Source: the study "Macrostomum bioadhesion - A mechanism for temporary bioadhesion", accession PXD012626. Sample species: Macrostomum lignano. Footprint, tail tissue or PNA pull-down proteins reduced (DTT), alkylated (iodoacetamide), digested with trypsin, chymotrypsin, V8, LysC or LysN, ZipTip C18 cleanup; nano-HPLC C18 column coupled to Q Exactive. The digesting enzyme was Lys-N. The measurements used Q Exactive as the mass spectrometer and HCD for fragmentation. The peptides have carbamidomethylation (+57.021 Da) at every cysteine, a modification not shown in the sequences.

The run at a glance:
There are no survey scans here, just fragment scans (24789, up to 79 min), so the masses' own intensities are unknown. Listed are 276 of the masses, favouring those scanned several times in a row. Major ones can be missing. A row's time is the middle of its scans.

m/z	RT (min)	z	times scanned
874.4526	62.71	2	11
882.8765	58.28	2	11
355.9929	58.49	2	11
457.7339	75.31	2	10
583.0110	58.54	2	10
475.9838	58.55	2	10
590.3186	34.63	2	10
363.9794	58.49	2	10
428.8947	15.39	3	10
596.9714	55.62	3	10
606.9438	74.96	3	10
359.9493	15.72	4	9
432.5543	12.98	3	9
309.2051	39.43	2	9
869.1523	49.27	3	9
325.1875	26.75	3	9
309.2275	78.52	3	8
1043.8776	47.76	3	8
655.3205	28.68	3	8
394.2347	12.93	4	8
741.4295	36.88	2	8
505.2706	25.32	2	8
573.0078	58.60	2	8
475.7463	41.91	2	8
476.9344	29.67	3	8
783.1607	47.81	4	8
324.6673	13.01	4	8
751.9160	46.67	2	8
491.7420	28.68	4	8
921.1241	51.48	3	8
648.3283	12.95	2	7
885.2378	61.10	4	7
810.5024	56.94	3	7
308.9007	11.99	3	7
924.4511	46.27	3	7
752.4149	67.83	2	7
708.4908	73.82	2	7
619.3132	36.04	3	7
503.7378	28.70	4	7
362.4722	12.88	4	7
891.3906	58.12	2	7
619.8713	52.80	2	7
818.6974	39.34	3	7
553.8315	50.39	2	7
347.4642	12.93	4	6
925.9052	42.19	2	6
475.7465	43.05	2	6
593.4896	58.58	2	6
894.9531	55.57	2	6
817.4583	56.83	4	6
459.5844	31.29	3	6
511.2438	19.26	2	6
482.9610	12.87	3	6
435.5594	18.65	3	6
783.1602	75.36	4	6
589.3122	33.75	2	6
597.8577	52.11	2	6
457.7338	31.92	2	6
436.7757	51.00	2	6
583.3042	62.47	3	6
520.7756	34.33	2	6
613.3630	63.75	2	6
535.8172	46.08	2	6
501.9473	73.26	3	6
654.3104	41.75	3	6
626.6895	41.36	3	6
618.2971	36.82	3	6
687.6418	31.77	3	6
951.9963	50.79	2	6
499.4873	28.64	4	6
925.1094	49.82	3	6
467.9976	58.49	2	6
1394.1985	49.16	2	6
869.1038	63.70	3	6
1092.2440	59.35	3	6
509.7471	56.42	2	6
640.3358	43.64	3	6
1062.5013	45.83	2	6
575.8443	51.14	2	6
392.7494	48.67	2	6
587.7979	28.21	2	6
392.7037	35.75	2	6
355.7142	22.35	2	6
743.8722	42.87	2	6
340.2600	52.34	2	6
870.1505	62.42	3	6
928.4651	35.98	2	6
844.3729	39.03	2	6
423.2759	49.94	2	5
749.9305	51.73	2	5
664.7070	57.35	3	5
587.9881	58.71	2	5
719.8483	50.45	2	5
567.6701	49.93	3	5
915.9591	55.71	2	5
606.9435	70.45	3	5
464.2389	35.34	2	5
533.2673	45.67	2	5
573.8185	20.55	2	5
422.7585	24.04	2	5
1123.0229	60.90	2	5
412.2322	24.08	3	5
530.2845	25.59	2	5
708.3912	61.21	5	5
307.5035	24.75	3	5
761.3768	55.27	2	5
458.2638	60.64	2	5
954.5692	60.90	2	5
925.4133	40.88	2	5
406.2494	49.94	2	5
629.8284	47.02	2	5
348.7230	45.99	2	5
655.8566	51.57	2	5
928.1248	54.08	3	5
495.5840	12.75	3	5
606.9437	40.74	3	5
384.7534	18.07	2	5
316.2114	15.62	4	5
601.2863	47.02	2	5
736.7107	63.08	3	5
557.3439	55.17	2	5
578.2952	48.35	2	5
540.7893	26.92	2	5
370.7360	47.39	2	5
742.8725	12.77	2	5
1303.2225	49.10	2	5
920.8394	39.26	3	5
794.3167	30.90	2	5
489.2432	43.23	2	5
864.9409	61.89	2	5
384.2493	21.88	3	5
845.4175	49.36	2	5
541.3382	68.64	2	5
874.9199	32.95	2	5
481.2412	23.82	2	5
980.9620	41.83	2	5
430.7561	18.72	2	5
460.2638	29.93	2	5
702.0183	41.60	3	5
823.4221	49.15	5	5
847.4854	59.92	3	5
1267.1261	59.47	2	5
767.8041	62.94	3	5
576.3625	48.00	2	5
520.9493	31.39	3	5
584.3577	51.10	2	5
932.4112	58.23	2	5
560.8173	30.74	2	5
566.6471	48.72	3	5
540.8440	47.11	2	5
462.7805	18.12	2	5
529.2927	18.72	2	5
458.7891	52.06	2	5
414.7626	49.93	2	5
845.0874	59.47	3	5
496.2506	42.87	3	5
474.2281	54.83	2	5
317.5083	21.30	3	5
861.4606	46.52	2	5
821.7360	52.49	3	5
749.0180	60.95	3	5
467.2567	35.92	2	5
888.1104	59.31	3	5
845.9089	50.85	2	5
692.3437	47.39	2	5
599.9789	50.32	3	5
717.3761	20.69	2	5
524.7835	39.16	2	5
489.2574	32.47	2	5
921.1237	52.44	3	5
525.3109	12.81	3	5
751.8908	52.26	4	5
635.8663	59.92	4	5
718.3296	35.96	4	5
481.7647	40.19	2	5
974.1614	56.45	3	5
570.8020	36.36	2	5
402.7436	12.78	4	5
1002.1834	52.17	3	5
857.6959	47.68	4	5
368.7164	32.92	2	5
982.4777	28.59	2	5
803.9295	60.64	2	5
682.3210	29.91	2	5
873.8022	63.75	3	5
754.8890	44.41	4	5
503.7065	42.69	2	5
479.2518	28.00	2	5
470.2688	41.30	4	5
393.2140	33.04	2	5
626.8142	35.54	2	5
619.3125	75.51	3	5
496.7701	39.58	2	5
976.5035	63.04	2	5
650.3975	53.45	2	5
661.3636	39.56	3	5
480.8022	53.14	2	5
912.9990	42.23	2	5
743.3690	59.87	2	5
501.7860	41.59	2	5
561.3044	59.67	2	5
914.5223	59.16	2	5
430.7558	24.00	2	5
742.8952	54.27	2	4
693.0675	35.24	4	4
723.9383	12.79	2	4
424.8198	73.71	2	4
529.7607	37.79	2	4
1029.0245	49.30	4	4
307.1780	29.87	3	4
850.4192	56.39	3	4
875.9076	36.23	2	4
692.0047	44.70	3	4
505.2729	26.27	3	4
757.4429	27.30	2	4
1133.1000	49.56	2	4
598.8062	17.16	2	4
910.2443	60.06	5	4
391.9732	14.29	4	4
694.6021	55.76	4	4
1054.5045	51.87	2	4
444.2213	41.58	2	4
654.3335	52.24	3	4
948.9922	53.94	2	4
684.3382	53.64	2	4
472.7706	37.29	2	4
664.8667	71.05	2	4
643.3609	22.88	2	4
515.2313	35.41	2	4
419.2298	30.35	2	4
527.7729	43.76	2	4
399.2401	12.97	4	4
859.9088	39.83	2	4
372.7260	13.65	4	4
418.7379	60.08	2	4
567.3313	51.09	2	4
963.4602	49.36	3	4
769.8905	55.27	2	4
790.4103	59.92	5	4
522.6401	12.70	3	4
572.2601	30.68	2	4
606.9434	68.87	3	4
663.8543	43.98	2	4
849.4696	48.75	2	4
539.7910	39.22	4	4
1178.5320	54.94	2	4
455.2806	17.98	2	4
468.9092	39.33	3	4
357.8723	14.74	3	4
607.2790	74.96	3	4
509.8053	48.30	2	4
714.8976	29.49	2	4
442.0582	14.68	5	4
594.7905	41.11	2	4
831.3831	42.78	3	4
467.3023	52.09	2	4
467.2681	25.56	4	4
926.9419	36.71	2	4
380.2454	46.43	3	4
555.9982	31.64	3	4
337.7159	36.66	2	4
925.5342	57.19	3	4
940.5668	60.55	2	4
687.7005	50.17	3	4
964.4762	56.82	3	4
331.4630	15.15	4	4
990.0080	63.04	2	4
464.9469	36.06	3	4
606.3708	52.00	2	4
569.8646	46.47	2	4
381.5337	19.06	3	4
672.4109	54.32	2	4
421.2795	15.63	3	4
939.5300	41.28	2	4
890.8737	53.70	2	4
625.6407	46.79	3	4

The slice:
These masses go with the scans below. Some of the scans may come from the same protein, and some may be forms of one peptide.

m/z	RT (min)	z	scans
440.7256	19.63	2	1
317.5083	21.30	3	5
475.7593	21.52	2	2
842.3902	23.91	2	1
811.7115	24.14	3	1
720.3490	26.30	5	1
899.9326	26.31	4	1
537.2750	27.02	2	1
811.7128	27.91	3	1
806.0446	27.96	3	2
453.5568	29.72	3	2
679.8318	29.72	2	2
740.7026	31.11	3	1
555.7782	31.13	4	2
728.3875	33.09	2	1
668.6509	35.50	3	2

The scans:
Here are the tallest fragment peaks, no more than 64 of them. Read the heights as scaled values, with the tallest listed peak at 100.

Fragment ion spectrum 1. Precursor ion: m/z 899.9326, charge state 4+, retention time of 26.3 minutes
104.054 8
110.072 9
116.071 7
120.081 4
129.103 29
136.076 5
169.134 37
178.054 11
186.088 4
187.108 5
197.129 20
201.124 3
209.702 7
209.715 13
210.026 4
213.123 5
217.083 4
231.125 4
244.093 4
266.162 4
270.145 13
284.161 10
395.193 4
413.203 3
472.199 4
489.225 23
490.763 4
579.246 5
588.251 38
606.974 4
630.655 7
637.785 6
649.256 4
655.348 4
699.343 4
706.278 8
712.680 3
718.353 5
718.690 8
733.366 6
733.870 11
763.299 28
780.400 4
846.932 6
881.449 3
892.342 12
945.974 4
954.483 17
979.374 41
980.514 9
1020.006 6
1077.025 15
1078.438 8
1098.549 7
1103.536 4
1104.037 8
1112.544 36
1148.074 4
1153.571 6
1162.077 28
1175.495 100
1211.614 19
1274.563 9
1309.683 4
Candidate: KHLGNTETVSNKPTGQGSAMGGAVVPVSEGGCPRCG
ID confidence: very strong
Close rivals: none in contention
Annotation:
- imm M, 104.054
- imm H, 110.072
- int. VP-CO, 169.134
- int. GQ, 186.088
- int. VS, 187.108
- int. VP, 197.129
- int. TV, 201.124
- int. SE, 217.083
- int. EGG, 244.093
- b_2, 266.162
- int. PVS, 284.161
- int. PVSE, 413.203
- y_4-NH3, 472.199
- y_4, 489.225
- b_9²⁺, 490.763
- y_11-H2O²⁺, 579.246
- y_11²⁺, 588.251
- y_12²⁺, 637.785
- y_5, 649.256
- b_12²⁺, 655.348
- b_21³⁺, 699.343
- y_6, 706.278
- b_22³⁺, 718.353
- b_22³⁺ isotope, 718.690
- y_7, 763.299
- b_7, 780.400
- b_16²⁺, 846.932
- b_8, 881.449
- y_8, 892.342
- b_19-NH3²⁺, 945.974
- b_19²⁺, 954.483
- y_9, 979.374
- b_9, 980.514
- b_20²⁺, 1020.006
- b_22²⁺, 1077.025
- y_10, 1078.438
- b_23-H2O²⁺, 1103.536
- b_23-NH3²⁺, 1104.037
- b_23²⁺, 1112.544
- b_24-NH3²⁺, 1153.571
- b_24²⁺, 1162.077
- y_11, 1175.495
- b_25²⁺, 1211.614
- y_12, 1274.563
- b_12, 1309.683

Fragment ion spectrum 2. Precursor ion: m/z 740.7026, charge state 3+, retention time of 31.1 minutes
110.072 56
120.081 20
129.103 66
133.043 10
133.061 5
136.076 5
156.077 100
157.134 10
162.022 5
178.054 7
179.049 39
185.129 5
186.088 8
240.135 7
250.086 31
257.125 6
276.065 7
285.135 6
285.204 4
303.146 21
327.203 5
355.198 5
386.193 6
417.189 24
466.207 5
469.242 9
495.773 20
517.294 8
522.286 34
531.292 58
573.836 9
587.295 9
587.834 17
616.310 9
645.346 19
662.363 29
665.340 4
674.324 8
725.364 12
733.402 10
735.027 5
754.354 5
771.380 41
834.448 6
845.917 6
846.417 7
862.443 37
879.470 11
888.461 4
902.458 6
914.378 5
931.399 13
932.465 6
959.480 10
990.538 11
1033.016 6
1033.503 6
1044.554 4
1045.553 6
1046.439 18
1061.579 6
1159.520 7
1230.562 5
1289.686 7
Candidate: KRVYDAEKAIDCPSGINFH
ID confidence: very strong
Close rivals: none in contention
Annotation:
- imm H, 110.072
- imm F, 120.081
- imm C(cam), 133.043
- imm Y, 136.076
- y_1, 156.077
- int. AI-CO, 157.134
- int. AI, 185.129
- y_4-NH3²⁺, 257.125
- int. DC, 276.065
- y_2-H2O, 285.135
- b_2, 285.204
- y_2, 303.146
- int. PSGI, 355.198
- y_7²⁺, 386.193
- y_3, 417.189
- y_8²⁺, 466.207
- int. PSGIN, 469.242
- b_8²⁺, 495.773
- b_9-H2O²⁺, 522.286
- b_9²⁺, 531.292
- y_5, 587.295
- b_10²⁺, 587.834
- int. PSGINF, 616.310
- b_11²⁺, 645.346
- b_5, 662.363
- y_6, 674.324
- b_12²⁺, 725.364
- b_6, 733.402
- parent-NH3³⁺, 735.027
- y_7-NH3, 754.354
- y_7, 771.380
- a_7, 834.448
- b_15²⁺, 845.917
- b_15²⁺ isotope, 846.417
- b_7, 862.443
- b_16²⁺, 902.458
- y_8-NH3, 914.378
- b_17²⁺, 959.480
- b_8, 990.538
- b_18²⁺, 1033.016
- b_9-NH3, 1044.554
- y_9, 1046.439
- b_9, 1061.579
- y_10, 1159.520
- y_11, 1230.562
- b_11, 1289.686

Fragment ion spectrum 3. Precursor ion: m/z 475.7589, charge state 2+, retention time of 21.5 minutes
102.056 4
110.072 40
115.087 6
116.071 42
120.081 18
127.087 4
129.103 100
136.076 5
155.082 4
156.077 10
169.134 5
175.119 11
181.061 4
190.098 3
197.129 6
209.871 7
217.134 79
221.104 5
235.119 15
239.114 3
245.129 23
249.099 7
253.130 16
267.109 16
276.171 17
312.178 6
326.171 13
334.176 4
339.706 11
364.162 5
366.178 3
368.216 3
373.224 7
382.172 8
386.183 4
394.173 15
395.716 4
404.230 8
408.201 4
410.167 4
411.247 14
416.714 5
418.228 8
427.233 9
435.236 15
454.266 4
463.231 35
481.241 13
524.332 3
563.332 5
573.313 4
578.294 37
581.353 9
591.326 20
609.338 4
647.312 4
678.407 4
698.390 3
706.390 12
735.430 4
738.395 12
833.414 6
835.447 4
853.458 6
Candidate: PFKPVEHP
ID confidence: very strong
Close rivals: none in contention
Annotation:
- imm E, 102.056
- imm H, 110.072
- y_1, 116.071
- imm F, 120.081
- int. PV-CO, 169.134
- int. PV, 197.129
- a_2, 217.134
- y_2-H2O, 235.119
- int. EH-CO, 239.114
- b_2, 245.129
- int. EH-H2O, 249.099
- y_2, 253.130
- int. EH, 267.109
- b_5-H2O²⁺, 276.171
- int. PVE, 326.171
- y_3-H2O, 364.162
- int. VEH, 366.178
- b_3, 373.224
- y_3, 382.172
- b_7²⁺, 418.228
- y_7²⁺, 427.233
- int. KPVE, 454.266
- y_4-H2O, 463.231
- y_4, 481.241
- y_5, 578.294
- b_6, 698.390
- y_6, 706.390
- b_7, 835.447
- y_7, 853.458

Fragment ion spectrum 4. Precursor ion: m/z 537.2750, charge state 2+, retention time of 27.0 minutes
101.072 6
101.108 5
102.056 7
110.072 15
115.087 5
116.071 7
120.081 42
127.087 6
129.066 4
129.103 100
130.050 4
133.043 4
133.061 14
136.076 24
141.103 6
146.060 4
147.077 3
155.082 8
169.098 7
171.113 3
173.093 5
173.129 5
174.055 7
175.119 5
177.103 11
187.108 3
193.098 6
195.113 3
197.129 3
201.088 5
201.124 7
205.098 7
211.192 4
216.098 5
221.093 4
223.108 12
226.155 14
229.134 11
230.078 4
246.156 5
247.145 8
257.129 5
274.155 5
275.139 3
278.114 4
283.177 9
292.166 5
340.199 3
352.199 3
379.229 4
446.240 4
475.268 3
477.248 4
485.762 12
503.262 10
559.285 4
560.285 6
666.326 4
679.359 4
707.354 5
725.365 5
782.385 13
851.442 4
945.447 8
Candidate: KYGPKGYGFG
ID confidence: strong
Close rivals: none in contention
Annotation:
- a_1, 101.108
- imm F, 120.081
- imm Y, 136.076
- y_2-H2O, 205.098
- y_2, 223.108
- b_2-H2O, 274.155
- b_2-NH3, 275.139
- int. GYG, 278.114
- int. GPK, 283.177
- b_2, 292.166
- int. GPKG, 340.199
- b_4, 446.240
- int. PKGYG, 503.262
- y_7, 725.365
- y_8, 782.385
- b_8, 851.442
- y_9, 945.447

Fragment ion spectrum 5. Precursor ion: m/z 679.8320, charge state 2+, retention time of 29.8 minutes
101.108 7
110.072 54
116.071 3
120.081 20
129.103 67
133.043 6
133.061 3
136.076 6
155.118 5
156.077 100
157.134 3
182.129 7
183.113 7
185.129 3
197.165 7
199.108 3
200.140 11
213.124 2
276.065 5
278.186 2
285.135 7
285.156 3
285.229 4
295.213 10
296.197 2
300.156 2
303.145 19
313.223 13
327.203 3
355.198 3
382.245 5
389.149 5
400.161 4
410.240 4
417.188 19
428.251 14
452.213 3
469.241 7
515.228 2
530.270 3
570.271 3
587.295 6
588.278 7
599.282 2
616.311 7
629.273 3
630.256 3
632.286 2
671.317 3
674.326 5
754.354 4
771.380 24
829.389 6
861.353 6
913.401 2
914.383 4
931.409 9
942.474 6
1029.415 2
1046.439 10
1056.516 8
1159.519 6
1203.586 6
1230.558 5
Relative to scan 2, the neutral mass is about 861.44 Da lighter. Shared peaks include scan 2's y_2, y_3, y_5, y_6, y_7, y_9, y_10 and y_11. Moved by the same mass: scan 2's b_9 to 200.140 (b_2 here), b_11 to 428.251 (b_4 here).
Candidate: KAIDCPSGINFH
ID confidence: very strong
Close rivals: none in contention
Annotation:
- a_1, 101.108
- imm H, 110.072
- imm F, 120.081
- imm C(cam), 133.043
- y_1, 156.077
- int. AI-CO, 157.134
- b_2-H2O, 182.129
- b_2-NH3, 183.113
- int. AI, 185.129
- b_2, 200.140
- int. DC, 276.065
- y_2-H2O, 285.135
- int. GIN, 285.156
- a_3, 285.229
- b_3-H2O, 295.213
- b_3-NH3, 296.197
- int. AID, 300.156
- y_2, 303.145
- b_3, 313.223
- int. PSGI, 355.198
- int. IDC, 389.149
- y_3-NH3, 400.161
- b_4-H2O, 410.240
- y_3, 417.188
- b_4, 428.251
- int. PSGIN, 469.241
- y_4, 530.270
- b_5-H2O, 570.271
- y_5, 587.295
- b_5, 588.278
- int. PSGINF, 616.311
- parent-NH3²⁺, 671.317
- y_6, 674.326
- b_7-H2O, 754.354
- y_7, 771.380
- b_8, 829.389
- y_8-H2O, 913.401
- y_8-NH3, 914.383
- y_8, 931.409
- b_9, 942.474
- y_9-NH3, 1029.415
- y_9, 1046.439
- b_10, 1056.516
- y_10, 1159.519
- b_11, 1203.586
- y_11, 1230.558

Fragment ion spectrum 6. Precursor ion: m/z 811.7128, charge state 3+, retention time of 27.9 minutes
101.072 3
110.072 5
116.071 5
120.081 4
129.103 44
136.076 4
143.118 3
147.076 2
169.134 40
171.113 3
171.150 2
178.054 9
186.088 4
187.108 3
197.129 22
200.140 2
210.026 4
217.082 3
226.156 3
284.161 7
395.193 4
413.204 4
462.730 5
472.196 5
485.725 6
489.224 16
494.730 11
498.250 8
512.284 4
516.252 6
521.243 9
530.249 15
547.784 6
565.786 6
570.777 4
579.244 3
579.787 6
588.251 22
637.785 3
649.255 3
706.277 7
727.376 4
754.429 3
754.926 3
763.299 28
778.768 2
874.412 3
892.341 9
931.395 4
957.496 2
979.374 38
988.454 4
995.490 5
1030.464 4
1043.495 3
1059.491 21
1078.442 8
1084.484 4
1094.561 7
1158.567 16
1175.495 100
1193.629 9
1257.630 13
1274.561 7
Candidate: KPTGQGSAM[Oxidation]GGAVVPVSEGGCPRCG isolated at M+1
ID confidence: very strong
Close rivals: none in contention
Annotation:
- imm Q, 101.072
- int. AV-CO, 143.118
- int. VP-CO, 169.134
- int. AV, 171.113
- int. GQ, 186.088
- int. VS, 187.108
- int. VP, 197.129
- int. SE, 217.082
- b_2, 226.156
- int. PVS, 284.161
- int. PVSE, 413.204
- y_4-NH3, 472.196
- b_11-H2O²⁺, 485.725
- y_4, 489.224
- b_11²⁺, 494.730
- b_5, 512.284
- b_12-H2O²⁺, 521.243
- b_12²⁺, 530.249
- b_13-H2O²⁺, 570.777
- y_11-H2O²⁺, 579.244
- b_13²⁺, 579.787
- y_11²⁺, 588.251
- y_12²⁺, 637.785
- y_5, 649.255
- y_6, 706.277
- b_8, 727.376
- y_7, 763.299
- b_9, 874.412
- y_8, 892.341
- y_9, 979.374
- b_11, 988.454
- b_12-CH4SO, 995.490
- b_12, 1059.491
- y_10, 1078.442
- b_13-CH4SO, 1094.561
- b_13, 1158.567
- y_11, 1175.495
- b_14-CH4SO, 1193.629
- b_14, 1257.630
- y_12, 1274.561

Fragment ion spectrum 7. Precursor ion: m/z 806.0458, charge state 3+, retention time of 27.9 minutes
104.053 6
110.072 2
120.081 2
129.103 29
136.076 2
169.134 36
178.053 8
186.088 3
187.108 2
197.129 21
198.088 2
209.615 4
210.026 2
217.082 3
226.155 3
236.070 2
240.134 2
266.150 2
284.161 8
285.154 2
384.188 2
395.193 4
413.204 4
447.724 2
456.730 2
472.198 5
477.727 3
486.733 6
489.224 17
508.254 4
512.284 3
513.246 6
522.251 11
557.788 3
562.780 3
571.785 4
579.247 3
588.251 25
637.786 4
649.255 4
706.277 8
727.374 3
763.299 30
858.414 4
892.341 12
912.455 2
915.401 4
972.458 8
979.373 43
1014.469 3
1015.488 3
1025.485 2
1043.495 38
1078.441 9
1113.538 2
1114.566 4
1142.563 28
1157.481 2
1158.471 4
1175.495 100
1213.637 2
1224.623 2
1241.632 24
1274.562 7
Against scan 1, this peptide measures about 1180.59 Da lighter. The peaks in common include that scan's y_7, y_8, y_9, y_10, y_11, y_11²⁺, y_12 and y_12²⁺. Moved by the same mass, divided by the ion's charge: scan 1's b_22²⁺ to 486.733 (b_11²⁺ here), b_23²⁺ to 522.251 (b_12²⁺ here), b_24²⁺ to 571.785 (b_13²⁺ here).
Candidate: KPTGQGSAMGGAVVPVSEGGCPRCG
ID confidence: very strong
Close rivals: none in contention
Annotation:
- imm M, 104.053
- int. VP-CO, 169.134
- int. GQ, 186.088
- int. VS, 187.108
- int. VP, 197.129
- int. SE, 217.082
- b_2, 226.155
- y_2, 236.070
- int. PVS-H2O, 266.150
- int. PVS, 284.161
- b_6²⁺, 285.154
- int. PTGQ, 384.188
- int. PVSE, 413.204
- y_4-NH3, 472.198
- b_11-H2O²⁺, 477.727
- b_11²⁺, 486.733
- y_4, 489.224
- b_5, 512.284
- b_12-H2O²⁺, 513.246
- b_12²⁺, 522.251
- b_13-H2O²⁺, 562.780
- b_13²⁺, 571.785
- y_11-H2O²⁺, 579.247
- y_11²⁺, 588.251
- y_12²⁺, 637.786
- y_5, 649.255
- y_6, 706.277
- b_8, 727.374
- y_7, 763.299
- b_9, 858.414
- y_8, 892.341
- y_19-H2O²⁺, 915.401
- b_11, 972.458
- y_9, 979.373
- b_12-H2O, 1025.485
- b_12, 1043.495
- y_10, 1078.441
- a_13, 1114.566
- b_13, 1142.563
- y_11-H2O, 1157.481
- y_11-NH3, 1158.471
- y_11, 1175.495
- a_14, 1213.637
- b_14, 1241.632
- y_12, 1274.562

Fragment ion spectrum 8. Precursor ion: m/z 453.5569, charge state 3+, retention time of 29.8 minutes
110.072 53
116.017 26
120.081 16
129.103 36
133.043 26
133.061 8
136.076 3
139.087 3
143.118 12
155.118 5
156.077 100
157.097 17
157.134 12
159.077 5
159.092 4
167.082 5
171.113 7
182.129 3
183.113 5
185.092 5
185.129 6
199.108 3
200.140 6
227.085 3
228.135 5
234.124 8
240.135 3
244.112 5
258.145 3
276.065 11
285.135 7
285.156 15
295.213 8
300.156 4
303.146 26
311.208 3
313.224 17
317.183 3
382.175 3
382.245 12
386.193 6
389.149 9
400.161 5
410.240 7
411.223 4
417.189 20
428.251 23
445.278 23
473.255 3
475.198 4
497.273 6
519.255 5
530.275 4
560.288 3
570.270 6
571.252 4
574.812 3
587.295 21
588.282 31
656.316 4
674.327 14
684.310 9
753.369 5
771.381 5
The same neutral mass as scan 5, in a different charge state and at about the same time. The peaks in common include that scan's b_5, y_1, y_2, y_3, y_4, y_5, y_6 and y_7.
Candidate: KAIDCPSGINFH
ID confidence: very strong
Close rivals: none in contention
Annotation:
- imm H, 110.072
- imm F, 120.081
- imm C(cam), 133.043
- int. GI-CO, 143.118
- y_1, 156.077
- int. PS-CO, 157.097
- int. AI-CO, 157.134
- int. PS-H2O, 167.082
- int. GI, 171.113
- b_2-H2O, 182.129
- b_2-NH3, 183.113
- int. PS, 185.092
- int. AI, 185.129
- b_2, 200.140
- int. IN, 228.135
- int. SGI-H2O, 240.135
- int. SGI, 258.145
- int. DC, 276.065
- y_2-H2O, 285.135
- int. GIN, 285.156
- b_3-H2O, 295.213
- int. AID, 300.156
- y_2, 303.146
- b_3, 313.224
- y_7²⁺, 386.193
- int. IDC, 389.149
- y_3-NH3, 400.161
- b_4-H2O, 410.240
- b_4-NH3, 411.223
- y_3, 417.189
- b_4, 428.251
- y_4, 530.275
- a_5, 560.288
- b_5-H2O, 570.270
- b_5-NH3, 571.252
- y_5, 587.295
- b_5, 588.282
- y_6-H2O, 656.316
- y_6, 674.327
- y_7-H2O, 753.369
- y_7, 771.381

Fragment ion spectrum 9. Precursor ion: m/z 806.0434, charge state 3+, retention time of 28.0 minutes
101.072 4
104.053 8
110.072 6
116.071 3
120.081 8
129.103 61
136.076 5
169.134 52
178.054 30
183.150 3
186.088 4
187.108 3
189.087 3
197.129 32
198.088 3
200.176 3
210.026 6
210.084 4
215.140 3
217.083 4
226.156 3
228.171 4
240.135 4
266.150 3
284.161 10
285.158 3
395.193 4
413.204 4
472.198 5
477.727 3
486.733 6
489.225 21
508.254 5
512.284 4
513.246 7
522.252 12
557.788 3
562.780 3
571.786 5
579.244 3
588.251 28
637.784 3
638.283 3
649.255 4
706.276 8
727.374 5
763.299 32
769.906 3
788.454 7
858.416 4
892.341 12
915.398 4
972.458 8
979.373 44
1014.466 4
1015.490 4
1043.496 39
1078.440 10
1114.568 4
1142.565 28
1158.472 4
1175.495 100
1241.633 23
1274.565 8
Same precursor as scan 7 and at about the same time. Shared peaks include scan 7's y_7, y_8, y_9, y_10, y_11, y_11²⁺, y_12 and y_12²⁺.
Candidate: KPTGQGSAMGGAVVPVSEGGCPRCG
ID confidence: very strong
Close rivals: none in contention
Annotation:
- imm Q, 101.072
- imm M, 104.053
- int. VP-CO, 169.134
- int. GQ, 186.088
- int. VS, 187.108
- int. SE-CO, 189.087
- int. VP, 197.129
- int. SE, 217.083
- b_2, 226.156
- int. PVS-H2O, 266.150
- int. PVS, 284.161
- b_6²⁺, 285.158
- int. PVSE, 413.204
- y_4-NH3, 472.198
- b_11-H2O²⁺, 477.727
- b_11²⁺, 486.733
- y_4, 489.225
- b_5, 512.284
- b_12-H2O²⁺, 513.246
- b_12²⁺, 522.252
- b_13-H2O²⁺, 562.780
- b_13²⁺, 571.786
- y_11-H2O²⁺, 579.244
- y_11²⁺, 588.251
- y_12²⁺, 637.784
- y_12²⁺ isotope, 638.283
- y_5, 649.255
- y_6, 706.276
- b_8, 727.374
- y_7, 763.299
- b_9, 858.416
- y_8, 892.341
- b_11, 972.458
- y_9, 979.373
- b_12, 1043.496
- y_10, 1078.440
- a_13, 1114.568
- b_13, 1142.565
- y_11-NH3, 1158.472
- y_11, 1175.495
- b_14, 1241.633
- y_12, 1274.565

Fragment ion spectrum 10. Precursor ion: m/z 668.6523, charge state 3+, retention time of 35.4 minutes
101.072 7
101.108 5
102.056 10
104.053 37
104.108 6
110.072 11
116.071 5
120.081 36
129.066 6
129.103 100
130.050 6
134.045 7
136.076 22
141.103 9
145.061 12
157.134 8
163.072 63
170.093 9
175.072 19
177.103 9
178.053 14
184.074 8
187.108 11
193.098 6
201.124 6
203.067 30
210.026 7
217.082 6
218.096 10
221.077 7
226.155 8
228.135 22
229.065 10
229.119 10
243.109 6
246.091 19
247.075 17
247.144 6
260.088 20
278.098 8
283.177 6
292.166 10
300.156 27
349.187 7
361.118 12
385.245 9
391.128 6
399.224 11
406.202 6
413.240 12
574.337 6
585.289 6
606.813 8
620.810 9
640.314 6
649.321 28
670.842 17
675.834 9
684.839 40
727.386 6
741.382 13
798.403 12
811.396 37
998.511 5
Candidate: KYGPKGYGFGGGAGALNMDSG
ID confidence: very strong
Close rivals: none in contention
Annotation:
- a_1, 101.108
- imm M, 104.053
- imm F, 120.081
- imm Y, 136.076
- y_2-H2O, 145.061
- y_2, 163.072
- int. GGGA, 243.109
- y_3-H2O, 260.088
- y_3, 278.098
- int. GPK, 283.177
- b_2, 292.166
- b_3, 349.187
- int. NMD, 361.118
- y_4-H2O, 391.128
- b_5, 574.337
- b_12²⁺, 585.289
- b_13²⁺, 620.810
- b_14-H2O²⁺, 640.314
- b_14²⁺, 649.321
- b_15-H2O²⁺, 675.834
- b_15²⁺, 684.839
- b_16²⁺, 741.382
- b_17²⁺, 798.403
- b_9, 998.511

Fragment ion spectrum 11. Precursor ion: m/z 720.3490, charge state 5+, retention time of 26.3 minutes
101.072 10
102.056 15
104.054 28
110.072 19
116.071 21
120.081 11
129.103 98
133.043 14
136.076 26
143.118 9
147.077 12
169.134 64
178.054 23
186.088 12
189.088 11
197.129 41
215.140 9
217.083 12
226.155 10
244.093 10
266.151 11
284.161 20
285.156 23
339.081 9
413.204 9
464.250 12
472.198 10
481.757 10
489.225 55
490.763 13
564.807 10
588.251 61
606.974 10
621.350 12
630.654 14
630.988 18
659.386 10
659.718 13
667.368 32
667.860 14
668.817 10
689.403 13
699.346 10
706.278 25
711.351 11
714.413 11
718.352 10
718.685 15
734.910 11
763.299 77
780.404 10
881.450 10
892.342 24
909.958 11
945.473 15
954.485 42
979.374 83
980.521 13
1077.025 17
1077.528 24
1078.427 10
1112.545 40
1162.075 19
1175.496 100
Candidate: KHLGNTETVSNKPTGQGSAMGGAVVPVSEGGCPRCG isolated at M+1
ID confidence: strong
Close rivals: none in contention
Annotation:
- imm Q, 101.072
- imm E, 102.056
- imm M, 104.054
- imm H, 110.072
- imm C(cam), 133.043
- int. VP-CO, 169.134
- int. GQ, 186.088
- int. SE-CO, 189.088
- int. VP, 197.129
- int. SE, 217.083
- int. KP, 226.155
- int. EGG, 244.093
- int. PVS-H2O, 266.151
- int. PVS, 284.161
- int. LGN, 285.156
- int. PVSE, 413.204
- y_4-NH3, 472.198
- b_9-H2O²⁺, 481.757
- y_4, 489.225
- b_9²⁺, 490.763
- y_11²⁺, 588.251
- b_21³⁺, 699.346
- y_6, 706.278
- b_22³⁺, 718.352
- b_22³⁺ isotope, 718.685
- y_7, 763.299
- b_7, 780.404
- b_8, 881.450
- y_8, 892.342
- b_18-H2O²⁺, 909.958
- b_29³⁺, 945.473
- b_19²⁺, 954.485
- y_9, 979.374
- b_9, 980.521
- b_22²⁺, 1077.025
- b_22²⁺ isotope, 1077.528
- b_23²⁺, 1112.545
- b_24²⁺, 1162.075
- y_11, 1175.496

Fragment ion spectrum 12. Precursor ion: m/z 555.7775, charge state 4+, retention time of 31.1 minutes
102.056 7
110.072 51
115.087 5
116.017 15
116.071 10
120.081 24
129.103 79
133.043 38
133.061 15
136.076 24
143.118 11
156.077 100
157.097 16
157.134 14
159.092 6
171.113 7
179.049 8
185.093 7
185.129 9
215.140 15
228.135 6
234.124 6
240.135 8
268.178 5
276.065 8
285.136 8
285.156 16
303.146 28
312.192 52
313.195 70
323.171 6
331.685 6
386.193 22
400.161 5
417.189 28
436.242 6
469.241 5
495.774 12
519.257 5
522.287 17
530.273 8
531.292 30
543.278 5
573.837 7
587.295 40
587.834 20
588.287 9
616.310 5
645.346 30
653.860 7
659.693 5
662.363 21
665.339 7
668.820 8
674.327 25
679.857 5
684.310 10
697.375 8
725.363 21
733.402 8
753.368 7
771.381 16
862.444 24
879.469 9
The same neutral mass as scan 2, at another charge and at about the same time. The peaks in common include scan 2's b_12²⁺, y_1, y_2, y_3, y_5, y_6, y_7 and y_7²⁺.
Candidate: KRVYDAEKAIDCPSGINFH
ID confidence: very strong
Close rivals: none in contention
Annotation:
- imm E, 102.056
- imm H, 110.072
- imm F, 120.081
- imm C(cam), 133.043
- imm Y, 136.076
- int. GI-CO, 143.118
- y_1, 156.077
- int. PS-CO, 157.097
- int. AI-CO, 157.134
- int. GI, 171.113
- int. PS, 185.093
- int. AI, 185.129
- int. IN, 228.135
- b_2-NH3, 268.178
- int. DC, 276.065
- y_2-H2O, 285.136
- int. GIN, 285.156
- y_2, 303.146
- b_5-NH3²⁺, 323.171
- b_5²⁺, 331.685
- y_7²⁺, 386.193
- y_3-NH3, 400.161
- y_3, 417.189
- int. PSGIN, 469.241
- b_8²⁺, 495.774
- b_9-H2O²⁺, 522.287
- y_4, 530.273
- b_9²⁺, 531.292
- y_5, 587.295
- b_10²⁺, 587.834
- int. PSGINF, 616.310
- b_11²⁺, 645.346
- b_5, 662.363
- y_6, 674.327
- b_12²⁺, 725.363
- b_6, 733.402
- y_7-H2O, 753.368
- y_7, 771.381
- b_7, 862.444

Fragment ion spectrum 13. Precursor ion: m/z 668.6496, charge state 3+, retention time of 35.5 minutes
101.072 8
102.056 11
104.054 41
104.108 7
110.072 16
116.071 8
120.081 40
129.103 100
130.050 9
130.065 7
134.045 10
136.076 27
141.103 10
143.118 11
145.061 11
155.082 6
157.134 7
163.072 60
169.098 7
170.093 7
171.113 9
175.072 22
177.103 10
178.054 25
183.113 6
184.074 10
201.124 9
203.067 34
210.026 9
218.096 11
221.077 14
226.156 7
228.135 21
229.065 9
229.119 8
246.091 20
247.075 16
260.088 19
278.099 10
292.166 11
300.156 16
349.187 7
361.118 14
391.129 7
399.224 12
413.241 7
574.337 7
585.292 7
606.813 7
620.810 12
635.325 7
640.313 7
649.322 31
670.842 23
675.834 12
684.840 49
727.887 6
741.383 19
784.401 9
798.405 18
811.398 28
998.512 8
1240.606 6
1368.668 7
The same precursor as scan 10 and at about the same time. Shared peaks include that scan's b_12²⁺, b_13²⁺, b_14²⁺, b_15²⁺, b_16²⁺, b_17²⁺, y_2 and y_3.
Candidate: KYGPKGYGFGGGAGALNMDSG
ID confidence: very strong
Close rivals: none in contention
Annotation:
- imm M, 104.054
- imm F, 120.081
- imm Y, 136.076
- y_2-H2O, 145.061
- int. GP, 155.082
- y_2, 163.072
- int. DS-CO, 175.072
- int. DS, 203.067
- int. NM-CO, 218.096
- int. PK, 226.156
- int. LN, 228.135
- int. NM, 246.091
- int. MD, 247.075
- y_3-H2O, 260.088
- y_3, 278.099
- b_2, 292.166
- b_3, 349.187
- int. NMD, 361.118
- y_4-H2O, 391.129
- b_5, 574.337
- b_12²⁺, 585.292
- b_13²⁺, 620.810
- b_14-H2O²⁺, 640.313
- b_14²⁺, 649.322
- b_15-H2O²⁺, 675.834
- b_15²⁺, 684.840
- b_16²⁺, 741.383
- b_17²⁺, 798.405
- b_9, 998.512
- b_13, 1240.606
- b_15, 1368.668

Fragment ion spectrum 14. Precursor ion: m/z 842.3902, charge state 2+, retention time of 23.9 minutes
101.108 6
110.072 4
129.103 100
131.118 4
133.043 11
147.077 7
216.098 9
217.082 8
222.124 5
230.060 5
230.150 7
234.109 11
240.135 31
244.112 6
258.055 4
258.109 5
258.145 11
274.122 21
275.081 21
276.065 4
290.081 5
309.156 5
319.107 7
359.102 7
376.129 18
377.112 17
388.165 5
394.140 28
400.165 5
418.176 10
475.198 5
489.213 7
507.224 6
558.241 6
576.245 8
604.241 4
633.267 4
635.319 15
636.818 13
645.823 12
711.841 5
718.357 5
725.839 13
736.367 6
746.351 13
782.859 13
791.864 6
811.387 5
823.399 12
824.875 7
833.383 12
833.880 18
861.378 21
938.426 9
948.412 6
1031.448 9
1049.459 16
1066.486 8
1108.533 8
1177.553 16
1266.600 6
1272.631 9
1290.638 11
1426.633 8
Candidate: KECGTGLDSTKLCNT
ID confidence: very strong
Close rivals: none in contention
Annotation:
- a_1, 101.108
- imm C(cam), 133.043
- y_2-H2O, 216.098
- y_2-NH3, 217.082
- a_2, 230.150
- y_2, 234.109
- b_2-H2O, 240.135
- b_2, 258.145
- int. LC, 274.122
- int. CN, 275.081
- int. EC, 290.081
- int. CGT, 319.107
- y_3-H2O, 376.129
- y_3-NH3, 377.112
- int. LCN, 388.165
- y_3, 394.140
- b_3-H2O, 400.165
- b_3, 418.176
- b_4, 475.198
- y_4-H2O, 489.213
- y_4, 507.224
- b_5, 576.245
- b_6, 633.267
- y_5, 635.319
- b_12-H2O²⁺, 636.818
- b_12²⁺, 645.823
- y_6-H2O, 718.357
- b_13²⁺, 725.839
- y_6, 736.367
- b_7, 746.351
- b_14²⁺, 782.859
- y_7, 823.399
- parent-H2O²⁺, 833.383
- parent-NH3²⁺, 833.880
- b_8, 861.378
- y_8, 938.426
- b_9, 948.412
- b_10-H2O, 1031.448
- b_10, 1049.459
- y_10, 1108.533
- b_11, 1177.553
- y_12, 1266.600
- b_12-H2O, 1272.631
- b_12, 1290.638
- y_13, 1426.633

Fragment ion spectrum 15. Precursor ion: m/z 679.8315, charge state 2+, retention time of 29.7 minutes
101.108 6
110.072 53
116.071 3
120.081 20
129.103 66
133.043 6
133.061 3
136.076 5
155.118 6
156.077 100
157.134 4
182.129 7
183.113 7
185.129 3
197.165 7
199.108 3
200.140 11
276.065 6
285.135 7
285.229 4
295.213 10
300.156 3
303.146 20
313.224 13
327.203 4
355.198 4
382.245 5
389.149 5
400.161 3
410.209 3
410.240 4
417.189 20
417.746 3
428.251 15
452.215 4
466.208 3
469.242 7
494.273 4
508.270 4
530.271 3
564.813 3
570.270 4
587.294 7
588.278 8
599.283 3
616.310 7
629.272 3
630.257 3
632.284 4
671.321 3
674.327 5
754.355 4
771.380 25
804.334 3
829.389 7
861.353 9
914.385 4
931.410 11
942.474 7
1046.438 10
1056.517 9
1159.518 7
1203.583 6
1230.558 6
The same neutral mass as scan 8, at another charge and at about the same time. Shared peaks include scan 8's b_5, y_1, y_2, y_3, y_4, y_5, y_6 and y_7.
Candidate: KAIDCPSGINFH
ID confidence: very strong
Close rivals: none in contention
Annotation:
- a_1, 101.108
- imm H, 110.072
- imm F, 120.081
- imm C(cam), 133.043
- y_1, 156.077
- int. AI-CO, 157.134
- b_2-H2O, 182.129
- b_2-NH3, 183.113
- int. AI, 185.129
- b_2, 200.140
- int. DC, 276.065
- y_2-H2O, 285.135
- a_3, 285.229
- b_3-H2O, 295.213
- int. AID, 300.156
- y_2, 303.146
- b_3, 313.224
- int. PSGI, 355.198
- int. IDC, 389.149
- y_3-NH3, 400.161
- b_4-H2O, 410.240
- y_3, 417.189
- b_4, 428.251
- y_8²⁺, 466.208
- int. PSGIN, 469.242
- y_4, 530.271
- b_5-H2O, 570.270
- y_5, 587.294
- b_5, 588.278
- int. PSGINF, 616.310
- parent-NH3²⁺, 671.321
- y_6, 674.327
- b_7-H2O, 754.355
- y_7, 771.380
- b_8, 829.389
- y_8-NH3, 914.385
- y_8, 931.410
- b_9, 942.474
- y_9, 1046.438
- b_10, 1056.517
- y_10, 1159.518
- b_11, 1203.583
- y_11, 1230.558

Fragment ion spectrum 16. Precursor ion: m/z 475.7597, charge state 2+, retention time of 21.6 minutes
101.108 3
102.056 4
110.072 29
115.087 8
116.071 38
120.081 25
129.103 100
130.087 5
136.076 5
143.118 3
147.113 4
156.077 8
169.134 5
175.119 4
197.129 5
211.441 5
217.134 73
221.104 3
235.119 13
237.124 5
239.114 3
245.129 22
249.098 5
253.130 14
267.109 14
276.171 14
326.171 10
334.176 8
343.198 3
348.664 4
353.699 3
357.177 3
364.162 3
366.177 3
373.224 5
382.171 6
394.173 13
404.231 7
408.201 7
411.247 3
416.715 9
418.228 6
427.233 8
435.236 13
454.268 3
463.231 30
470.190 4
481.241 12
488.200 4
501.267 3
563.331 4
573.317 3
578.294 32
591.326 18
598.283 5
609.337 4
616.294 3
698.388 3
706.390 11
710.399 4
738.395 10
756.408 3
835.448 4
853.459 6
Same precursor as scan 3 and at about the same time. Recurring here: that scan's y_1, y_2, y_3, y_4, y_5, y_6, y_7 and y_7²⁺.
Candidate: PFKPVEHP
ID confidence: very strong
Close rivals: none in contention
Annotation:
- imm K, 101.108
- imm E, 102.056
- imm H, 110.072
- y_1, 116.071
- imm F, 120.081
- int. PV-CO, 169.134
- int. PV, 197.129
- a_2, 217.134
- y_2-H2O, 235.119
- int. EH-CO, 239.114
- b_2, 245.129
- int. EH-H2O, 249.098
- y_2, 253.130
- int. EH, 267.109
- b_5-H2O²⁺, 276.171
- int. PVE, 326.171
- y_6²⁺, 353.699
- y_3-H2O, 364.162
- int. VEH, 366.177
- b_3, 373.224
- y_3, 382.171
- b_7²⁺, 418.228
- y_7²⁺, 427.233
- int. KPVE, 454.268
- y_4-H2O, 463.231
- y_4, 481.241
- y_5, 578.294
- b_6, 698.388
- y_6, 706.390
- b_7, 835.448
- y_7, 853.459

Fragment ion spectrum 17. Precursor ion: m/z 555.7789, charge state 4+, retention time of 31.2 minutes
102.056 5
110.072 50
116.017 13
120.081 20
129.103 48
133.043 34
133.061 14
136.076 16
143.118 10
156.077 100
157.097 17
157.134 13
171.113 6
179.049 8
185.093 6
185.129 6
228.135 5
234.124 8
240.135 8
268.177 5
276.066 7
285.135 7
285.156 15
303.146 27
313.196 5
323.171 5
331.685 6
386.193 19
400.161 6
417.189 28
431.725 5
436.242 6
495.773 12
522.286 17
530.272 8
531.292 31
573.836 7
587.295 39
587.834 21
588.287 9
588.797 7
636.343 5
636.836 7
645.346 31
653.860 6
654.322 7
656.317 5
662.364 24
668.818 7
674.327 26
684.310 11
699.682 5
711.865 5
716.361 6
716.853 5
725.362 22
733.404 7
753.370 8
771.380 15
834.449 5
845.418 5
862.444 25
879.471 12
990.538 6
The same neutral mass as scan 2, at another charge and at about the same time. Recurring here: scan 2's b_12²⁺, y_1, y_2, y_3, y_5, y_6, y_7 and y_7²⁺.
Candidate: KRVYDAEKAIDCPSGINFH
ID confidence: very strong
Close rivals: none in contention
Annotation:
- imm E, 102.056
- imm H, 110.072
- imm F, 120.081
- imm C(cam), 133.043
- imm Y, 136.076
- int. GI-CO, 143.118
- y_1, 156.077
- int. PS-CO, 157.097
- int. AI-CO, 157.134
- int. GI, 171.113
- int. PS, 185.093
- int. AI, 185.129
- int. IN, 228.135
- b_2-NH3, 268.177
- int. DC, 276.066
- y_2-H2O, 285.135
- int. GIN, 285.156
- y_2, 303.146
- b_5-NH3²⁺, 323.171
- b_5²⁺, 331.685
- y_7²⁺, 386.193
- y_3-NH3, 400.161
- y_3, 417.189
- b_7²⁺, 431.725
- b_8²⁺, 495.773
- b_9-H2O²⁺, 522.286
- y_4, 530.272
- b_9²⁺, 531.292
- y_5, 587.295
- b_10²⁺, 587.834
- b_11-H2O²⁺, 636.343
- b_11-NH3²⁺, 636.836
- b_11²⁺, 645.346
- y_6-H2O, 656.317
- b_5, 662.364
- y_6, 674.327
- b_12-NH3²⁺, 716.853
- b_12²⁺, 725.362
- b_6, 733.404
- y_7-H2O, 753.370
- y_7, 771.380
- a_7, 834.449
- b_7-NH3, 845.418
- b_7, 862.444
- b_8, 990.538

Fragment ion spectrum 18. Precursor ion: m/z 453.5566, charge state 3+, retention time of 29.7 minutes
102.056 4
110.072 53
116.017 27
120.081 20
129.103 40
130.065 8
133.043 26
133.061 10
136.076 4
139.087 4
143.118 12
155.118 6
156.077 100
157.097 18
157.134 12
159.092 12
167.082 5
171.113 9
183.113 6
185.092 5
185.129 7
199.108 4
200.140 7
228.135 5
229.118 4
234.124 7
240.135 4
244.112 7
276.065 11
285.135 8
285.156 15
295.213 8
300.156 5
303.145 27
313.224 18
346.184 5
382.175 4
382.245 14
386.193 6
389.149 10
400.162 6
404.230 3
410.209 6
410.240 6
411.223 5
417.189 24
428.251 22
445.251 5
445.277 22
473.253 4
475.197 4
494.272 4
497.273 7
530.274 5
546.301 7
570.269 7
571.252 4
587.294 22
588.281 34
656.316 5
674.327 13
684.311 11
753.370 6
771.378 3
The same neutral mass as scan 15, at another charge and at about the same time. Recurring here: scan 15's b_5, y_1, y_2, y_3, y_4, y_5, y_6 and y_7.
Candidate: KAIDCPSGINFH
ID confidence: very strong
Close rivals: none in contention
Annotation:
- imm H, 110.072
- imm F, 120.081
- imm C(cam), 133.043
- int. GI-CO, 143.118
- y_1, 156.077
- int. PS-CO, 157.097
- int. AI-CO, 157.134
- int. PS-H2O, 167.082
- int. GI, 171.113
- b_2-NH3, 183.113
- int. PS, 185.092
- int. AI, 185.129
- b_2, 200.140
- int. IN, 228.135
- int. ID, 229.118
- int. DC, 276.065
- y_2-H2O, 285.135
- int. GIN, 285.156
- b_3-H2O, 295.213
- int. AID, 300.156
- y_2, 303.145
- b_3, 313.224
- y_7²⁺, 386.193
- int. IDC, 389.149
- y_3-NH3, 400.162
- b_4-H2O, 410.240
- b_4-NH3, 411.223
- y_3, 417.189
- b_4, 428.251
- y_4, 530.274
- b_5-H2O, 570.269
- b_5-NH3, 571.252
- y_5, 587.294
- b_5, 588.281
- y_6-H2O, 656.316
- y_6, 674.327
- y_7-H2O, 753.370
- y_7, 771.378

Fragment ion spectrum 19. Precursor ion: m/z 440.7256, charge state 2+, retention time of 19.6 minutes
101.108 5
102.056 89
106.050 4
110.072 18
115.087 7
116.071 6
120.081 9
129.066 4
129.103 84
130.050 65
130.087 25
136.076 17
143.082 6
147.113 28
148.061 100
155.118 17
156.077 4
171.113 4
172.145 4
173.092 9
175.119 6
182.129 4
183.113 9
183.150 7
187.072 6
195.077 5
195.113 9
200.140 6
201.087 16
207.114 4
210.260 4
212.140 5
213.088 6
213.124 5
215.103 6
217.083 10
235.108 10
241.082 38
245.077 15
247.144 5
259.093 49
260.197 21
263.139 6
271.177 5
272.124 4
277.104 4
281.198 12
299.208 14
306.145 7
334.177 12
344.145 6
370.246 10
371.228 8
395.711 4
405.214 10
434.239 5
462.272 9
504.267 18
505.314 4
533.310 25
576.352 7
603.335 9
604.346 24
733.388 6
Candidate: KAVYAAEE
ID confidence: very strong
Close rivals: none in contention
Annotation:
- a_1, 101.108
- imm E, 102.056
- y_1-H2O, 130.050
- imm Y, 136.076
- y_1, 148.061
- a_2, 172.145
- b_2-H2O, 182.129
- b_2-NH3, 183.113
- b_2, 200.140
- y_2-H2O, 259.093
- int. AAE, 272.124
- y_2, 277.104
- b_3-H2O, 281.198
- b_3, 299.208
- int. YAA, 306.145
- int. AVY, 334.177
- int. AVYA, 405.214
- b_4, 462.272
- a_5, 505.314
- b_5, 533.310
- a_6, 576.352
- b_6, 604.346
- b_7, 733.388

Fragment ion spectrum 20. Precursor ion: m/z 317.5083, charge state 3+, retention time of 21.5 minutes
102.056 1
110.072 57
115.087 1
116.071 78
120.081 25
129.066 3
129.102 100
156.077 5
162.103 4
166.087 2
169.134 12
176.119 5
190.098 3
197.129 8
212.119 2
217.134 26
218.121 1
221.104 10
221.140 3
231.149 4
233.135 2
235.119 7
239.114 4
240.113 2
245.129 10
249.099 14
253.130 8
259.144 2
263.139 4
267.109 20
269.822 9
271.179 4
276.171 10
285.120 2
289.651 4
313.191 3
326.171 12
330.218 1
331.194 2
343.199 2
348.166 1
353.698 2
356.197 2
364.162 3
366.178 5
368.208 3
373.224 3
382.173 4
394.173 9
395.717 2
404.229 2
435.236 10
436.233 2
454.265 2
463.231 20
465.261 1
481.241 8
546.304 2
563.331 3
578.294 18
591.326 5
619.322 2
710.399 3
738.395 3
Same neutral mass as scan 3, in a different charge state and at about the same time. The peaks in common include that scan's b_2, b_3, y_1, y_2, y_3, y_4 and y_5.
Candidate: PFKPVEHP
ID confidence: very strong
Close rivals: none in contention
Annotation:
- imm E, 102.056
- imm H, 110.072
- y_1, 116.071
- imm F, 120.081
- int. PV-CO, 169.134
- int. PV, 197.129
- a_2, 217.134
- y_2-H2O, 235.119
- int. EH-CO, 239.114
- b_2, 245.129
- int. EH-H2O, 249.099
- y_2, 253.130
- int. EH, 267.109
- b_5-H2O²⁺, 276.171
- y_5²⁺, 289.651
- int. PVE, 326.171
- int. VEH-H2O, 348.166
- y_6²⁺, 353.698
- b_3-NH3, 356.197
- y_3-H2O, 364.162
- int. VEH, 366.178
- b_3, 373.224
- y_3, 382.173
- int. KPVE, 454.265
- y_4-H2O, 463.231
- y_4, 481.241
- y_5, 578.294

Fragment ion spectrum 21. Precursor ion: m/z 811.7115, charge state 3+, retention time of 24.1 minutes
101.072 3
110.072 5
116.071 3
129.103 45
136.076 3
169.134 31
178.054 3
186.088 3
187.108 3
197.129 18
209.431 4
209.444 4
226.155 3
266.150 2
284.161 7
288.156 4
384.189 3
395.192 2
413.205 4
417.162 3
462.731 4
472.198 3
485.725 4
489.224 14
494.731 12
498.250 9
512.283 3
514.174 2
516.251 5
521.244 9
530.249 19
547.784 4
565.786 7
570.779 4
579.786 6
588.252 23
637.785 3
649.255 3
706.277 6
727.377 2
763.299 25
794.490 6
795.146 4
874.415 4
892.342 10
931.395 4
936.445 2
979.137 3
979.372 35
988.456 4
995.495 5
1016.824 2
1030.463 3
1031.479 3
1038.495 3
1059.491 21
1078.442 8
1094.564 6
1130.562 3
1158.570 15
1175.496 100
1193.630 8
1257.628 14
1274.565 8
Candidate: KPTGQGSAM[Oxidation]GGAVVPVSEGGCPRCG isolated at M+1
ID confidence: very strong
Close rivals: none in contention
Annotation:
- imm Q, 101.072
- int. VP-CO, 169.134
- int. GQ, 186.088
- int. VS, 187.108
- int. VP, 197.129
- b_2, 226.155
- int. PVS-H2O, 266.150
- int. PVS, 284.161
- int. PTGQ, 384.189
- int. PVSE, 413.205
- y_4-NH3, 472.198
- b_11-H2O²⁺, 485.725
- y_4, 489.224
- b_11²⁺, 494.731
- b_5, 512.283
- b_12-H2O²⁺, 521.244
- b_12²⁺, 530.249
- b_13-H2O²⁺, 570.779
- b_13²⁺, 579.786
- y_11²⁺, 588.252
- y_12²⁺, 637.785
- y_5, 649.255
- y_6, 706.277
- b_8, 727.377
- y_7, 763.299
- b_9, 874.415
- y_8, 892.342
- y_9, 979.372
- b_11, 988.456
- b_12-CH4SO, 995.495
- b_12, 1059.491
- y_10, 1078.442
- b_13-CH4SO, 1094.564
- a_13, 1130.562
- b_13, 1158.570
- y_11, 1175.496
- b_14-CH4SO, 1193.630
- b_14, 1257.628
- y_12, 1274.565

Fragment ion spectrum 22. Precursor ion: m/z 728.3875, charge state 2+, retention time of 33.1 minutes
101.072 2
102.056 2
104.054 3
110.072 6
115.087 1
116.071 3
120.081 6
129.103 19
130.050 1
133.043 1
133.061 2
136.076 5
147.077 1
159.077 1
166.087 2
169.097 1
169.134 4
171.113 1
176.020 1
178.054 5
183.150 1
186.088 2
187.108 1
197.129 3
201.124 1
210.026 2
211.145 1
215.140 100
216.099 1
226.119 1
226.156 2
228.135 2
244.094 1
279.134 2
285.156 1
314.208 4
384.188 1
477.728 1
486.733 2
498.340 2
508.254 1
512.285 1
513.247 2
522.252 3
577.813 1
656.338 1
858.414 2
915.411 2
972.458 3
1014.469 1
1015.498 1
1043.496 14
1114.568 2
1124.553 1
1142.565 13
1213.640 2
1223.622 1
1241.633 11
Against scan 9, the neutral mass is about 960.35 Da lighter. Shared peaks include that scan's b_5, b_9, b_11, b_11²⁺, b_12, b_12²⁺, b_13 and b_14. Moved by the same mass: that scan's y_12 to 314.208 (y_3 here).
Candidate: KPTGQGSAMGGAVVPV
ID confidence: very strong
Close rivals: none in contention
Annotation:
- imm Q, 101.072
- imm M, 104.054
- int. TG, 159.077
- int. AV, 171.113
- int. GQ, 186.088
- y_2-H2O, 197.129
- y_2, 215.140
- int. GSA, 216.099
- b_2, 226.156
- int. GAV, 228.135
- int. GGAV, 285.156
- y_3, 314.208
- int. PTGQ, 384.188
- b_11-H2O²⁺, 477.728
- b_11²⁺, 486.733
- b_5, 512.285
- b_12-H2O²⁺, 513.247
- b_12²⁺, 522.252
- b_7, 656.338
- b_9, 858.414
- b_11, 972.458
- a_12, 1015.498
- b_12, 1043.496
- a_13, 1114.568
- b_13-H2O, 1124.553
- b_13, 1142.565
- a_14, 1213.640
- b_14-H2O, 1223.622
- b_14, 1241.633

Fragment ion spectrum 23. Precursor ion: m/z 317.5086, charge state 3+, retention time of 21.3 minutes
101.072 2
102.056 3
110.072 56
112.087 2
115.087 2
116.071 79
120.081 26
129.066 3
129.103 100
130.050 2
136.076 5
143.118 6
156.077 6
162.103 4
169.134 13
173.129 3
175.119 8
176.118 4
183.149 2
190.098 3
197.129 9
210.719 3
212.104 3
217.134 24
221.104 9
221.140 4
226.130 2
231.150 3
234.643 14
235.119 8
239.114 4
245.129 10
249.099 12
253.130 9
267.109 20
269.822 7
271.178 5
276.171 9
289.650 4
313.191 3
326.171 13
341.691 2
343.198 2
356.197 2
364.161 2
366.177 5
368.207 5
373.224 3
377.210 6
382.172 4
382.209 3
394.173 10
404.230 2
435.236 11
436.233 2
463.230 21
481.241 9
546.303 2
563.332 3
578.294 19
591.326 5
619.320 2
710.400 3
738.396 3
Same neutral mass as scan 3, in a different charge state and at about the same time. Shared peaks include that scan's b_2, b_3, y_1, y_2, y_3, y_4 and y_5.
Candidate: PFKPVEHP
ID confidence: very strong
Close rivals: none in contention
Annotation:
- imm E, 102.056
- imm H, 110.072
- y_1, 116.071
- imm F, 120.081
- int. PV-CO, 169.134
- int. PV, 197.129
- a_2, 217.134
- y_2-H2O, 235.119
- int. EH-CO, 239.114
- b_2, 245.129
- int. EH-H2O, 249.099
- y_2, 253.130
- int. EH, 267.109
- b_5-H2O²⁺, 276.171
- y_5²⁺, 289.650
- int. PVE, 326.171
- b_3-NH3, 356.197
- y_3-H2O, 364.161
- int. VEH, 366.177
- b_3, 373.224
- y_3, 382.172
- y_4-H2O, 463.230
- y_4, 481.241
- y_5, 578.294

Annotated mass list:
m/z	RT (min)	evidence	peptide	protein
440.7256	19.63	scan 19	KAVYAAEE	Uncharacterized protein (A0A267EQK6)
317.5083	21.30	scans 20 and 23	PFKPVEHP	Uncharacterized protein (A0A267EQK6)
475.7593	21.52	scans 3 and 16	PFKPVEHP	Uncharacterized protein (A0A267EQK6)
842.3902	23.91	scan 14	KECGTGLDSTKLCNT	Uncharacterized protein (A0A267EQK6)
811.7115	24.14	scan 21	KPTGQGSAM[Oxidation]GGAVVPVSEGGCPRCG isolated at M+1	Uncharacterized protein (A0A267EQK6)
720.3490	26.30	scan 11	KHLGNTETVSNKPTGQGSAMGGAVVPVSEGGCPRCG isolated at M+1	Uncharacterized protein (A0A267EQK6)
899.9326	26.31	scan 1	KHLGNTETVSNKPTGQGSAMGGAVVPVSEGGCPRCG	Uncharacterized protein (A0A267EQK6)
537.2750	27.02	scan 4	KYGPKGYGFG	Uncharacterized protein (A0A267EQK6)
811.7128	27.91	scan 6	KPTGQGSAM[Oxidation]GGAVVPVSEGGCPRCG isolated at M+1	Uncharacterized protein (A0A267EQK6)
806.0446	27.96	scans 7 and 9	KPTGQGSAMGGAVVPVSEGGCPRCG	Uncharacterized protein (A0A267EQK6)
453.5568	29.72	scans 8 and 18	KAIDCPSGINFH	Uncharacterized protein (A0A267EQK6)
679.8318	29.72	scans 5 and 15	KAIDCPSGINFH	Uncharacterized protein (A0A267EQK6)
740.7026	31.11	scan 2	KRVYDAEKAIDCPSGINFH	Uncharacterized protein (A0A267EQK6)
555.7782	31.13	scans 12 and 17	KRVYDAEKAIDCPSGINFH	Uncharacterized protein (A0A267EQK6)
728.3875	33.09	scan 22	KPTGQGSAMGGAVVPV	Uncharacterized protein (A0A267EQK6)
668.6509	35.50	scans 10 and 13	KYGPKGYGFGGGAGALNMDSG	Uncharacterized protein (A0A267EQK6)

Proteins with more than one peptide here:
- Scans 1, 2, 3, 4, 5, 6, 7, 8, 9, 10, 11, 12, 13, 14, 15, 16, 17, 18, 19, 20, 21, 22 and 23: 10 peptides of Uncharacterized protein (BOX15_Mlig014215g1, A0A267EQK6). These scans cover residues 2-9, 16-23, 66-141 and 148-162 of its 193 residues.